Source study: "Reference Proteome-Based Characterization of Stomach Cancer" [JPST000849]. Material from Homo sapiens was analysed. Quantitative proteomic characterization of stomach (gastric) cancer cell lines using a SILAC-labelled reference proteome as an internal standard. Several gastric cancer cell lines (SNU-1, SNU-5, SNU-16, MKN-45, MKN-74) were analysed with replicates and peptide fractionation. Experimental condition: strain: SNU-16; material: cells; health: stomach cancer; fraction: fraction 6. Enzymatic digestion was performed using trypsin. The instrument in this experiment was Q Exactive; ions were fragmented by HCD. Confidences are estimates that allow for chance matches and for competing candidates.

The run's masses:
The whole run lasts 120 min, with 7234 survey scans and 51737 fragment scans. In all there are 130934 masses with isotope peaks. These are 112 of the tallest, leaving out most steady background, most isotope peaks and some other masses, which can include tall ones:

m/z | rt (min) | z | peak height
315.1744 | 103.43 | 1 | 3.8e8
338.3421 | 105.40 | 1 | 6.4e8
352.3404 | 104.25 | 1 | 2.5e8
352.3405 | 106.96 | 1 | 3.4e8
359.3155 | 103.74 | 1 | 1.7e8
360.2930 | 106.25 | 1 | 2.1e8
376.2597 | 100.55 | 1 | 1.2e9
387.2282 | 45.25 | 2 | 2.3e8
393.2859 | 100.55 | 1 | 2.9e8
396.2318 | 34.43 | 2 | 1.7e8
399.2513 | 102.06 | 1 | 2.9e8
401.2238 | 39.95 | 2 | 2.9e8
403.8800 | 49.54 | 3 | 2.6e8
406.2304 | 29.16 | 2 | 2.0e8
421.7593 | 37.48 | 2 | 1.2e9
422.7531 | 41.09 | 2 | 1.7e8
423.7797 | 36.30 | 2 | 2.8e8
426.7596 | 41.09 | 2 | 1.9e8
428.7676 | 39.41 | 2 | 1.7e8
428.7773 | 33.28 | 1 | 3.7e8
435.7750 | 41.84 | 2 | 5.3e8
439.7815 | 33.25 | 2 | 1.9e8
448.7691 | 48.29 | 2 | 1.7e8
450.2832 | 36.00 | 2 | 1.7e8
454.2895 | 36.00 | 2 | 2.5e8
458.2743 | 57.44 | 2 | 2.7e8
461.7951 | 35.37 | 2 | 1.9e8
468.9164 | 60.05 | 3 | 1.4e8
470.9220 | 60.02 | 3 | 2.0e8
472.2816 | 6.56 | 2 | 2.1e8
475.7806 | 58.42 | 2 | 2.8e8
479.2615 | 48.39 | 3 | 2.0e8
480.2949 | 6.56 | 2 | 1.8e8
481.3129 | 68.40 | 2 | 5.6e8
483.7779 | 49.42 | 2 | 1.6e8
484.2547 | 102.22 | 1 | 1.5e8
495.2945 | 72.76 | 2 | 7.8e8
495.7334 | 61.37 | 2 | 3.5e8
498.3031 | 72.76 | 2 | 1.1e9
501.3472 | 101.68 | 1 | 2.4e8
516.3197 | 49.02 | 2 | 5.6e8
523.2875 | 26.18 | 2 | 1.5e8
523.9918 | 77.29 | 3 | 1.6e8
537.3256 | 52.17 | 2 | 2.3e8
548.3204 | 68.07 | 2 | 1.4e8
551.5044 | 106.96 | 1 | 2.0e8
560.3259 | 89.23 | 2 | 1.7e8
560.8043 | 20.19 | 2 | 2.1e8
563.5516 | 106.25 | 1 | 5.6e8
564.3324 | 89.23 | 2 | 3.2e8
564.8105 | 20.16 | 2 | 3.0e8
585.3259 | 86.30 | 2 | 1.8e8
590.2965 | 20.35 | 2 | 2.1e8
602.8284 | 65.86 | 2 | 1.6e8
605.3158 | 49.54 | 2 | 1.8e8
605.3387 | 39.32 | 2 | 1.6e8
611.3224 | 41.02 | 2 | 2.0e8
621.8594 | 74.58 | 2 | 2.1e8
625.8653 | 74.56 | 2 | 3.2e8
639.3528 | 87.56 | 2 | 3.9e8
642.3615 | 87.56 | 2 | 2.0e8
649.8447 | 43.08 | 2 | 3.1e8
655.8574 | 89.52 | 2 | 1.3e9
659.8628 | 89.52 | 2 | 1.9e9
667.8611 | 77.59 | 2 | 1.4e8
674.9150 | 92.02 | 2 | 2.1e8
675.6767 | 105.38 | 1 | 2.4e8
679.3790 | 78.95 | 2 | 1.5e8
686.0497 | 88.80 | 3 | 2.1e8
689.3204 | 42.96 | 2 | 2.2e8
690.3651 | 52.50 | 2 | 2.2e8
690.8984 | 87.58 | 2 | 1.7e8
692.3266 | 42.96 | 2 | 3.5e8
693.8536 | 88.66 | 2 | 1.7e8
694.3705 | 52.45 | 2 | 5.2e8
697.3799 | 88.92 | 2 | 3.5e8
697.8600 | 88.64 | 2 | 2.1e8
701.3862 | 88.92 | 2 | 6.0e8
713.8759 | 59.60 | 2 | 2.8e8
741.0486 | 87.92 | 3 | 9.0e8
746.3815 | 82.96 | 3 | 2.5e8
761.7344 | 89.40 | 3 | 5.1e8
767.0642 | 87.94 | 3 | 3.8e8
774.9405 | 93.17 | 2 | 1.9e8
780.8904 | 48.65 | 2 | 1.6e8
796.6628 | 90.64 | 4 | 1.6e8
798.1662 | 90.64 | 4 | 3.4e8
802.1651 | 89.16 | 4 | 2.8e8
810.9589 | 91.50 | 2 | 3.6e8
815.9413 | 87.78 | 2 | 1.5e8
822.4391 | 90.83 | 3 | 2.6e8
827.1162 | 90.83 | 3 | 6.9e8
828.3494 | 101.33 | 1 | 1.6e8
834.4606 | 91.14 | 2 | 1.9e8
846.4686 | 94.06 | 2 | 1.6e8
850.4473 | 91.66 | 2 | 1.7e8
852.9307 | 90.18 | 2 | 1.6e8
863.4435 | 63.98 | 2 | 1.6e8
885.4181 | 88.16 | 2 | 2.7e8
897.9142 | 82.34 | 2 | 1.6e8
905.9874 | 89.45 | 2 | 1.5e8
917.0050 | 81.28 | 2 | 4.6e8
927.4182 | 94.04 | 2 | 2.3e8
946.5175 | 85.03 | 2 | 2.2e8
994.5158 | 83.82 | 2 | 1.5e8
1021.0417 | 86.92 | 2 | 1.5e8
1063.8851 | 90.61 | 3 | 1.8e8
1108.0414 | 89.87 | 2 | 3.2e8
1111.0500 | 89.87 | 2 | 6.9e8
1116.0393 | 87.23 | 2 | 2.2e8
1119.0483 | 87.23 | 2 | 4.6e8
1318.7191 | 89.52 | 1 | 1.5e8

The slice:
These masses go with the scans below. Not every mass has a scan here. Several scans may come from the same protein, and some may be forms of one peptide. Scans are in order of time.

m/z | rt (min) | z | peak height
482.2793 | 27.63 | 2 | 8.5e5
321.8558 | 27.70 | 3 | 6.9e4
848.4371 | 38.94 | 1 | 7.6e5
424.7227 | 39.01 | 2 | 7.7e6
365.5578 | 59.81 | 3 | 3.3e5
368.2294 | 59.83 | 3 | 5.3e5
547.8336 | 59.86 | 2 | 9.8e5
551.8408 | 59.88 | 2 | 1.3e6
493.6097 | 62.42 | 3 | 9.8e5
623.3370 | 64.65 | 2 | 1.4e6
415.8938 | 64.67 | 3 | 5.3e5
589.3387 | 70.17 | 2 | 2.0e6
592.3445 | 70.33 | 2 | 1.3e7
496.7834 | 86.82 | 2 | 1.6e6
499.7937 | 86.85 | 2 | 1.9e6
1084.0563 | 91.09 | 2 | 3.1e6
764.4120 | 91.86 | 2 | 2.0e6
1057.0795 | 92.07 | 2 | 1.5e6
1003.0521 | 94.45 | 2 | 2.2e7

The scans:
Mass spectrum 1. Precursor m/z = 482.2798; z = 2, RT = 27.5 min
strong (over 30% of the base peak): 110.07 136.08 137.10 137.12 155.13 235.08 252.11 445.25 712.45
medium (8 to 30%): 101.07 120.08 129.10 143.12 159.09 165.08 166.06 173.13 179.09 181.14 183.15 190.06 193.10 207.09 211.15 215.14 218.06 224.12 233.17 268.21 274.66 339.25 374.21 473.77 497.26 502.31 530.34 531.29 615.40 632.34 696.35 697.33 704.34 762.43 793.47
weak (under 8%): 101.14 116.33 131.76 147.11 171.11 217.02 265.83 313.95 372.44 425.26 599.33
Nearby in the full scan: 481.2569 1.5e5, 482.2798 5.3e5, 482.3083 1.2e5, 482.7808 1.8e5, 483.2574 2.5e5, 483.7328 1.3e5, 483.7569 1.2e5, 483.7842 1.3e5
Proposed peptide: NHPLYALK[Label:13C(6)15N(2)]
Probability: 99%
Peak labels:
252.11 b2
235.08 b2-NH3
712.45 y6
110.07 H immonium
445.25 int PLYA
155.13 y1
136.08 Y immonium
137.12 y1-H2O
374.21 int PLY
224.12 a2
268.21 y2
211.15 int PL
339.25 y3
183.15 int PL-CO
502.31 y4
696.35 b6
615.40 y5
473.77 prec-NH3²⁺
425.26 y7²⁺

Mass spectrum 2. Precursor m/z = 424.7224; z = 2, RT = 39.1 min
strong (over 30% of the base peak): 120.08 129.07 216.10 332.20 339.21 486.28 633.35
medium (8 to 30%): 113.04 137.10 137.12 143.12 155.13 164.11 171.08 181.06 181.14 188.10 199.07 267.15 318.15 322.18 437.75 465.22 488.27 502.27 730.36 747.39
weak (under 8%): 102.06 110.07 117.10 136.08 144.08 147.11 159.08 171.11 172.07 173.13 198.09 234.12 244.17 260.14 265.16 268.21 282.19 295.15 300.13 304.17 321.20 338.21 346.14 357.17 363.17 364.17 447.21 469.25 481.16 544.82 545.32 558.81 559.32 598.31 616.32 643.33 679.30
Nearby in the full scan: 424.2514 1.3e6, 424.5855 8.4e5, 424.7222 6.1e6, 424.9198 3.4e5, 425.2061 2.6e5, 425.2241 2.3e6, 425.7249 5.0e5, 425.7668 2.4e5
Proposed peptide: TNFFGTR[Label:13C(6)]
Probability: 99%
Peak labels:
633.35 y5
339.21 y3
486.28 y4
216.10 b2
120.08 F immonium
181.14 y1
199.07 b2-NH3
730.36 y6-NH3
747.39 y6
322.18 y3-NH3
164.11 y1-NH3
188.10 a2
267.15 int FF-CO
469.25 y4-NH3
198.09 b2-H2O
265.16 y2-NH3
282.19 y2
346.14 b3-NH3
363.17 b3
616.32 y5-NH3
159.08 int GT
321.20 y3-H2O
295.15 int FF

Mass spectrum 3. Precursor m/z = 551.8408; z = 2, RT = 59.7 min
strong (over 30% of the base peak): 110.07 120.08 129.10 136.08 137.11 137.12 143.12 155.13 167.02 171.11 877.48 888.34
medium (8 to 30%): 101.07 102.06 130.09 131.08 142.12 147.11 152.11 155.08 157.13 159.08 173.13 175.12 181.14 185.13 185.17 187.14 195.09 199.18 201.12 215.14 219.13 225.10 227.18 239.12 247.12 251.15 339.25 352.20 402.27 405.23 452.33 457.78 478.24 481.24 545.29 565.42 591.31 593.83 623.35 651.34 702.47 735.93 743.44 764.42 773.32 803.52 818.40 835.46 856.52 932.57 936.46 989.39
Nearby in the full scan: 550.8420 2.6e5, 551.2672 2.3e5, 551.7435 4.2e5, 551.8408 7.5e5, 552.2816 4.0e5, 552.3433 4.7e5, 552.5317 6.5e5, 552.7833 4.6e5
Proposed peptide: GLETHLIALK[Label:13C(6)15N(2)]
Probability: 99%
Peak labels:
143.12 a2
155.13 y1
110.07 H immonium
137.12 y1-H2O
171.11 b2
702.47 y6
835.46 b8
339.25 y3
565.42 y5
651.34 b6
102.06 E immonium
764.42 b7
452.33 y4
932.57 y8
352.20 int THL
457.78 y8-H2O²⁺
803.52 y7
481.24 int LETH
402.27 y7²⁺

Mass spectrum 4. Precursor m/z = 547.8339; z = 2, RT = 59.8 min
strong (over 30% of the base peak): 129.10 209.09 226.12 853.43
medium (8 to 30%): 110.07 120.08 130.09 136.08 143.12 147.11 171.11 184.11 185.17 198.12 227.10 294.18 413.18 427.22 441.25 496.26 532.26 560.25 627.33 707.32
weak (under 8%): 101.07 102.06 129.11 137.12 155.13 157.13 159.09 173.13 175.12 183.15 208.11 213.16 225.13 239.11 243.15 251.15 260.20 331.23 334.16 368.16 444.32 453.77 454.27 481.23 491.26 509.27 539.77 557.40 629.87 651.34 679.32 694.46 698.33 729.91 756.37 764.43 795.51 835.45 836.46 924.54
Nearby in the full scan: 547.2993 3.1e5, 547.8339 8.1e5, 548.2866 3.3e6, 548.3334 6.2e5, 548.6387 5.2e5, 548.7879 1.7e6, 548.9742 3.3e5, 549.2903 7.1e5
Against scan 3, the neutral mass is about 8.01 Da lighter. Recurring here: that scan's b2, b6 and b7. Moved by the same mass: that scan's y1 to 147.11, y3 to 331.23, y4 to 444.32, y5 to 557.40, y6 to 694.46.
Proposed peptide: GLETHLIALK
Probability: 99%
Peak labels:
129.10 y1-H2O
147.11 y1
143.12 a2
130.09 y1-NH3
110.07 H immonium
171.11 b2
795.51 y7
102.06 E immonium
924.54 y8
260.20 y2
331.23 y3
444.32 y4
651.34 b6
764.43 b7
694.46 y6
557.40 y5
454.27 y8-H2O²⁺ M+1
453.77 y8-H2O²⁺

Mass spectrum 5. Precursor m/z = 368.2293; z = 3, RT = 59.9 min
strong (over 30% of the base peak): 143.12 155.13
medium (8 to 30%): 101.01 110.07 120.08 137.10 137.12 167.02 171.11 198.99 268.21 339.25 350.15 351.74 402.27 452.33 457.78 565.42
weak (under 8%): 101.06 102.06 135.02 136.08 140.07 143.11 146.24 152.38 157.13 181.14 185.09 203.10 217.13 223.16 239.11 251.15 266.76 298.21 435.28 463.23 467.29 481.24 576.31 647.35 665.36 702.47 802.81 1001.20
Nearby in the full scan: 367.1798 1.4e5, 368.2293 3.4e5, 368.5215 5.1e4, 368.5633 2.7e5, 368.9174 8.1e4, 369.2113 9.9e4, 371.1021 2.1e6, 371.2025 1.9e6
The same neutral mass as scan 3, at another charge and at about the same time. Shared peaks include scan 3's b2, y1, y3, y4, y5, y6 and y7²⁺.
Proposed peptide: GLETHLIALK[Label:13C(6)15N(2)]
Probability: 99%
Peak labels:
143.12 a2
155.13 y1
137.12 y1-H2O
351.74 y6²⁺
110.07 H immonium
457.78 y8-H2O²⁺
171.11 b2
565.42 y5
339.25 y3
268.21 y2
402.27 y7²⁺
452.33 y4
239.11 int TH
102.06 E immonium
481.24 int LETH
298.21 int LIA
251.15 int HL
702.47 y6
223.16 int HL-CO

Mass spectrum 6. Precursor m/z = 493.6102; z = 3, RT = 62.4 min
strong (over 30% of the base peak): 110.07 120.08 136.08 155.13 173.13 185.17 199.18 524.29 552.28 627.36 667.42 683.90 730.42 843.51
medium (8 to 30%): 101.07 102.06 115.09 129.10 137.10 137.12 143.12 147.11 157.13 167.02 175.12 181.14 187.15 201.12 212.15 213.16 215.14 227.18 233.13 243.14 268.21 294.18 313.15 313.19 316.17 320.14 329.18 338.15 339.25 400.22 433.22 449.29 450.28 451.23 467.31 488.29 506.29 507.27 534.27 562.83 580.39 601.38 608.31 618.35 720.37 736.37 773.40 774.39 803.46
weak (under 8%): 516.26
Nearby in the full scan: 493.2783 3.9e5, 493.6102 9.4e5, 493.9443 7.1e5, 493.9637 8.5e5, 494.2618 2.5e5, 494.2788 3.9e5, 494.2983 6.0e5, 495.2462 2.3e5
Proposed peptide: EAHLTPYSLQAIK[Label:13C(6)15N(2)]
Probability: 99%
Peak labels:
136.08 Y immonium
667.42 y6
110.07 H immonium
155.13 y1
552.28 b5
137.12 y1-H2O
534.27 b5-H2O
562.83 y10-NH3²⁺
339.25 y3
338.15 b3
400.22 int SLQA
316.17 b6-H2O²⁺
101.07 Q immonium
102.06 a1
467.31 y4
320.14 b3-H2O
268.21 y2
450.28 y4-NH3
580.39 y5
329.18 int SLQ
449.29 y4-H2O
433.22 b4-H2O
506.29 y9-NH3²⁺
451.23 b4

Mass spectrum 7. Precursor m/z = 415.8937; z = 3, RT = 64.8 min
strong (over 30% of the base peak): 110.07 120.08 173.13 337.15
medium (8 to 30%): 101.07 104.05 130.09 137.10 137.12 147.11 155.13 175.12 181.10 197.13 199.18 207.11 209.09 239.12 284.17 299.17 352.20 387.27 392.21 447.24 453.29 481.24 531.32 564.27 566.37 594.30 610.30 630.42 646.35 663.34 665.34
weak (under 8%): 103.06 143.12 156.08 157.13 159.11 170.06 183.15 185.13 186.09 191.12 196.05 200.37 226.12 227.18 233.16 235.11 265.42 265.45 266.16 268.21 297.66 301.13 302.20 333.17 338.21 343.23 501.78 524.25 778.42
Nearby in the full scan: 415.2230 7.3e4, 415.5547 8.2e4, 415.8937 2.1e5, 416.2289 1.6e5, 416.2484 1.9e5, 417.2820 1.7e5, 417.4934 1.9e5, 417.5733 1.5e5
Proposed peptide: EPQLIAFYHK
Probability: 99%
Peak labels:
120.08 F immonium
110.07 H immonium
337.15 b3-H2O
665.34 y5
209.09 b2-H2O
284.17 y2
594.30 y4
101.07 Q immonium
147.11 y1
447.24 y3
130.09 y1-NH3
501.78 y8-NH3²⁺
778.42 y6
333.17 y5²⁺
266.16 y2-H2O
297.66 y4²⁺

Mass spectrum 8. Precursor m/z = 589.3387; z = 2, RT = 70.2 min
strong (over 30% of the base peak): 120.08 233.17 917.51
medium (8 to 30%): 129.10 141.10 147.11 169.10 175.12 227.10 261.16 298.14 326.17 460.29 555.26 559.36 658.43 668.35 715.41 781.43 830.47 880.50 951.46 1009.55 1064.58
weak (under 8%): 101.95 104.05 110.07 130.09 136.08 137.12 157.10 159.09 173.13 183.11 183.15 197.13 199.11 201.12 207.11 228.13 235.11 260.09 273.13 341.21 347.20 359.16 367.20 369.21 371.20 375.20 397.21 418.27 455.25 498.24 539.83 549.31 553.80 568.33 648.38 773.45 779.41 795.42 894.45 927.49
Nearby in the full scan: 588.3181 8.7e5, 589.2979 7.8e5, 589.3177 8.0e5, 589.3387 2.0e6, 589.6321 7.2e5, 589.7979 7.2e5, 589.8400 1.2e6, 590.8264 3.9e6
Proposed peptide: LFSGDVVLTAR
Probability: 90%
Peak labels:
917.51 y9
120.08 F immonium
233.17 a2
261.16 b2
830.47 y8
559.36 y5
658.43 y6
1064.58 y10
460.29 y4
175.12 y1
773.45 y7
260.09 int SGD
235.11 int FS
359.16 int SGDV
207.11 int FS-CO

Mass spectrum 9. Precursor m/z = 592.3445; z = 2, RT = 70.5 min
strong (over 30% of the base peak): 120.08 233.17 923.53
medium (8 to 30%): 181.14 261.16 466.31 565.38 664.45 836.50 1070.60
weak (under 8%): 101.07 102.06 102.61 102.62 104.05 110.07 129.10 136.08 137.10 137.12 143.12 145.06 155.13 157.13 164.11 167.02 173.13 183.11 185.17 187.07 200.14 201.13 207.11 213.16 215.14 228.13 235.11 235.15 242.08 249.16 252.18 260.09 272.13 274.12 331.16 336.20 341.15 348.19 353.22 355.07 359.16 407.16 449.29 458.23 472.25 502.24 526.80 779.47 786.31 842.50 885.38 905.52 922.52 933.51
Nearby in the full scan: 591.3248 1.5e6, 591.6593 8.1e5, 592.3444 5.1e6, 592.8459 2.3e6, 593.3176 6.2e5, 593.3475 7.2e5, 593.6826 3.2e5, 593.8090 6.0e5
Relative to scan 8, the neutral mass is about 6.01 Da heavier. The peaks in common include that scan's b2. Shifted by that mass: scan 8's y4 to 466.31, y5 to 565.38, y6 to 664.45, y7 to 779.47, y8 to 836.50.
Proposed peptide: LFSGDVVLTAR[Label:13C(6)]
Probability: 99%
Peak labels:
923.53 y9
120.08 F immonium
233.17 a2
836.50 y8
565.38 y5
664.45 y6
261.16 b2
466.31 y4
1070.60 y10
181.14 y1
779.47 y7
353.22 y3
260.09 int SGD
359.16 int SGDV
207.11 int FS-CO
235.11 int FS
905.52 y9-H2O
252.18 y2
407.16 int FSGD
348.19 b3
185.17 int VL-CO
164.11 y1-NH3
526.80 y10-H2O²⁺
145.06 int SG
213.16 int VL
242.08 int SGD-H2O
502.24 b5-H2O
336.20 y3-NH3
449.29 y4-NH3
235.15 y2-NH3
272.13 int GDV
215.14 int LT

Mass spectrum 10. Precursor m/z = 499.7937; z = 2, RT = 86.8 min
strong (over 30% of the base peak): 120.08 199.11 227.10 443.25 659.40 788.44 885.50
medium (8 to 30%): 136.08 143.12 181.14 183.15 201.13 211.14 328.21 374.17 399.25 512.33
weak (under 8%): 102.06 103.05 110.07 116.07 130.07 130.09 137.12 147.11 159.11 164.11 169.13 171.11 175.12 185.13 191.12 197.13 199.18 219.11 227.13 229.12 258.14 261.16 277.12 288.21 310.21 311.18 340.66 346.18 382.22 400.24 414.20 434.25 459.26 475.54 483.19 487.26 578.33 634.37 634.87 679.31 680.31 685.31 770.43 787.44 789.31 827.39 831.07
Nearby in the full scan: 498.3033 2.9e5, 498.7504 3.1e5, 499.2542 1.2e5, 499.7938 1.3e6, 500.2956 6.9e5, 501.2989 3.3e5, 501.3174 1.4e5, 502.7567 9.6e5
Proposed peptide: IPEFIAFR[Label:13C(6)]
Probability: 99%
Peak labels:
659.40 y5
788.44 y6
443.25 y7²⁺
227.10 int PE
885.50 y7
199.11 int PE-CO
120.08 F immonium
512.33 y4
399.25 y3
374.17 int PEF
181.14 y1
183.15 a2
211.14 b2
328.21 y2
311.18 y2-NH3
434.25 y7-H2O²⁺
459.26 a4
770.43 y6-H2O
382.22 y3-NH3
487.26 b4
185.13 int IA
191.12 int AF-CO
164.11 y1-NH3
277.12 int EF
102.06 E immonium
261.16 int FI
219.11 int AF

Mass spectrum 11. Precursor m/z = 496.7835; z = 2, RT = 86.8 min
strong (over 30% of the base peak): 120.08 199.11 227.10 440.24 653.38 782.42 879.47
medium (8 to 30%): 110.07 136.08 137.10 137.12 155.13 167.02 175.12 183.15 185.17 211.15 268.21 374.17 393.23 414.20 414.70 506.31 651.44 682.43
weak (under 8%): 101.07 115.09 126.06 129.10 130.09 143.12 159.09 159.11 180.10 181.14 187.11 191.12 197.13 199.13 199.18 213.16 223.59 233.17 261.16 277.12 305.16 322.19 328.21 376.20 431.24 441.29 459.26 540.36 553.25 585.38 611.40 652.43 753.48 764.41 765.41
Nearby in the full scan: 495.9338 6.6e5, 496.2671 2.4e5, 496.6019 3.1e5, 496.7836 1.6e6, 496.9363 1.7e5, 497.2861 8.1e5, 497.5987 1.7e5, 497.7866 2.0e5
Compared with scan 10, this peptide measures about 6.02 Da lighter. Recurring here: that scan's b2. Moved by the same mass: scan 10's y1 to 175.12, y2 to 322.19, y3 to 393.23, y4 to 506.31, y5 to 653.38.
Proposed peptide: IPEFIAFR
Probability: 99%
Peak labels:
653.38 y5
782.42 y6
440.24 y7²⁺
227.10 int PE
879.47 y7
199.11 int PE-CO
120.08 F immonium
183.15 a2
506.31 y4
393.23 y3
374.17 int PEF
175.12 y1
211.15 b2
233.17 int FI-CO
431.24 y7-H2O²⁺
261.16 int FI
376.20 y3-NH3
322.19 y2
305.16 y2-NH3
277.12 int EF
764.41 y6-H2O

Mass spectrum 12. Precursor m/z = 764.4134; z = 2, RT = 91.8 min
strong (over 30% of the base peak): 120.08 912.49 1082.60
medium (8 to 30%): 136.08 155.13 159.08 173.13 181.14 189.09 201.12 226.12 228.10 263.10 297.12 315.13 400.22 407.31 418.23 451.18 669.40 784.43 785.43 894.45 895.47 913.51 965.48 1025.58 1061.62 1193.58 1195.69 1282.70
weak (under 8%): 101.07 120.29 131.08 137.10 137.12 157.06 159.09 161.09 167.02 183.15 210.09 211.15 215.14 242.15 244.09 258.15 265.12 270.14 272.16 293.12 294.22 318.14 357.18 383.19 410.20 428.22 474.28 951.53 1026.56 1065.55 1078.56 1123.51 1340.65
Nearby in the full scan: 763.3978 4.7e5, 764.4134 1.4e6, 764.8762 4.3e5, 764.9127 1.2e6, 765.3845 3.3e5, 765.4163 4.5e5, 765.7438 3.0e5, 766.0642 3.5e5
Proposed peptide: ASSSLGLQDFDLLR[Label:13C(6)]
Probability: 99%
Peak labels:
1082.60 y9
912.49 y7
120.08 F immonium
784.43 y6
669.40 y5
315.13 b4-H2O
1025.58 y8
181.14 y1
407.31 y3
1195.69 y10
159.08 b2
895.47 y7-NH3
263.10 int DF
173.13 int SL-CO
228.10 b3-H2O
201.12 int SL
294.22 y2
244.09 int QD
242.15 int LQ
428.22 b5-H2O
357.18 int LQD
258.15 int SLG
101.07 Q immonium
131.08 a2

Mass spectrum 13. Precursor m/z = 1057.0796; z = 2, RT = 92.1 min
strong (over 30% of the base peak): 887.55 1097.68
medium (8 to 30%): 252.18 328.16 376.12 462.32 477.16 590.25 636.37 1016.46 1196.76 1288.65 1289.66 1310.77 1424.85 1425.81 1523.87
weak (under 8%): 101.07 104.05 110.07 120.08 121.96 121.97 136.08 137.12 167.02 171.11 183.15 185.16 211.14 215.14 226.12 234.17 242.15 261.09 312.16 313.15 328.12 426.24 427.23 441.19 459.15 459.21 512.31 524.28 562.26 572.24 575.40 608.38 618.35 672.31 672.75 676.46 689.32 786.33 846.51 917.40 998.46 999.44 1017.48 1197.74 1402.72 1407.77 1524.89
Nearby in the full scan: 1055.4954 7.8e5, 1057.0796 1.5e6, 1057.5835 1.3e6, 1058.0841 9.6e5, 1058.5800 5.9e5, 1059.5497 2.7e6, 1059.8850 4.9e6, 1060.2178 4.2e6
Proposed peptide: MEDTLVNNVPLPNTLPLPK[Label:13C(6)15N(2)]
Probability: 99%
Peak labels:
1097.68 y10
887.55 y8
462.32 y4
252.18 y2
1424.85 y13
1196.76 y11
477.16 b4
1016.46 b9
636.37 int PLPNTL
376.12 b3
328.16 int VNN
590.25 b5
215.14 int TL
261.09 b2
459.15 b4-H2O
562.26 a5
313.15 int PNT
689.32 b6
459.21 int EDTL
234.17 y2-H2O
575.40 y5
572.24 b5-H2O
211.14 int PL
104.05 M immonium
998.46 b9-H2O
183.15 int PL-CO
427.23 int VNNV
676.46 y6
786.33 b7-NH3
137.12 y1-H2O
999.44 b9-NH3
917.40 b8

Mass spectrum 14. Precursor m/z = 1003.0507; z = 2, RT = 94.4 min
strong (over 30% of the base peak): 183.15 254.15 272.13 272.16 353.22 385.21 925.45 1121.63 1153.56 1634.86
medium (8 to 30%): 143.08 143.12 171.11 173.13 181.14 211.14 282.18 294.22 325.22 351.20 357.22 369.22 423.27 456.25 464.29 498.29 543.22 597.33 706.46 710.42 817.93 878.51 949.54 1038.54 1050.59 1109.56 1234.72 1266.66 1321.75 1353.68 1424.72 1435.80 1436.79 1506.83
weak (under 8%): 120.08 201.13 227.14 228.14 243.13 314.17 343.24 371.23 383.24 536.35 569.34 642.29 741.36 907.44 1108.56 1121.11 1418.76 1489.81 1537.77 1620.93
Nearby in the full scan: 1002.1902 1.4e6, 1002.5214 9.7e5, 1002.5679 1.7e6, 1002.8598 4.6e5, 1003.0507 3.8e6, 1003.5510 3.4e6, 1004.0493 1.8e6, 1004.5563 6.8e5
Proposed peptide: GLTVPIASIDIPSGWDVEK[Label:13C(6)15N(2)]
Probability: 90%
Peak labels:
925.45 y8
254.15 b3-H2O
272.16 b3
1634.86 y15
353.22 b4-H2O
183.15 int PI-CO
1153.56 y10
1424.72 y13
1038.54 y9
597.33 int PIASID
1353.68 y12
211.14 int PI
282.18 int PIA
171.11 b2
817.93 y15²⁺
949.54 b10-H2O
173.13 int TV-CO
143.12 a2
369.22 int PIAS
1266.66 y11
543.22 int PSGWD
741.36 y6
907.44 y8-H2O
201.13 int TV
371.23 b4
1489.81 b15-H2O
383.24 y3
642.29 int PSGWDV
343.24 a4

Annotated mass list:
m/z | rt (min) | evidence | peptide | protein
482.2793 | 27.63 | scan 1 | NHPLYALK[Label:13C(6)15N(2)] | XPC
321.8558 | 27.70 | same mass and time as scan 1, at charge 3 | NHPLYALK[Label:13C(6)15N(2)] | XPC
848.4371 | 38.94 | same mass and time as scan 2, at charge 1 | TNFFGTR[Label:13C(6)] | CBR1
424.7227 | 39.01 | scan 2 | TNFFGTR[Label:13C(6)] | CBR1
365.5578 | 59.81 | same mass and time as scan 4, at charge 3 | GLETHLIALK | NAA25
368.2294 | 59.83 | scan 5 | GLETHLIALK[Label:13C(6)15N(2)] | NAA25
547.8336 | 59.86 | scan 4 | GLETHLIALK | NAA25
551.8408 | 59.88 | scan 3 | GLETHLIALK[Label:13C(6)15N(2)] | NAA25
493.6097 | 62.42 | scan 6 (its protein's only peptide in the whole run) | EAHLTPYSLQAIK[Label:13C(6)15N(2)] | RFC1 (rests on one peptide)
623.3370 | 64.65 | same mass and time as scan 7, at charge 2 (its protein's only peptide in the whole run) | EPQLIAFYHK | SLC9A1 (rests on one peptide)
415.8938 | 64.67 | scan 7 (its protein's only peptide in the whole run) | EPQLIAFYHK | SLC9A1 (rests on one peptide)
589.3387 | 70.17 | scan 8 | LFSGDVVLTAR | CBR1
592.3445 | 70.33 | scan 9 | LFSGDVVLTAR[Label:13C(6)] | CBR1
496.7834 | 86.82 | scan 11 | IPEFIAFR | NAA25
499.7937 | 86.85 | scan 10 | IPEFIAFR[Label:13C(6)] | NAA25
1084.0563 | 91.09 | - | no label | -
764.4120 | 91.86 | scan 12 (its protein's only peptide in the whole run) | ASSSLGLQDFDLLR[Label:13C(6)] | PRKCI (rests on one peptide)
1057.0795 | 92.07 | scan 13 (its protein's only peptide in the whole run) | MEDTLVNNVPLPNTLPLPK[Label:13C(6)15N(2)] | PRRC2C (rests on one peptide)
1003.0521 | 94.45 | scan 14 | GLTVPIASIDIPSGWDVEK[Label:13C(6)15N(2)] | NAXE

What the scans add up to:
- Scans 2, 8 and 9: 2 peptides of Carbonyl reductase [NADPH] 1 (CBR1, P16152). These scans cover residues 28-38 and 113-119 of its 277 residues.
- Scans 3, 4, 5, 10 and 11: 2 peptides of N-alpha-acetyltransferase 25, NatB auxiliary subunit (NAA25, Q14CX7). These scans cover residues 593-600 and 910-919 of its 972 residues.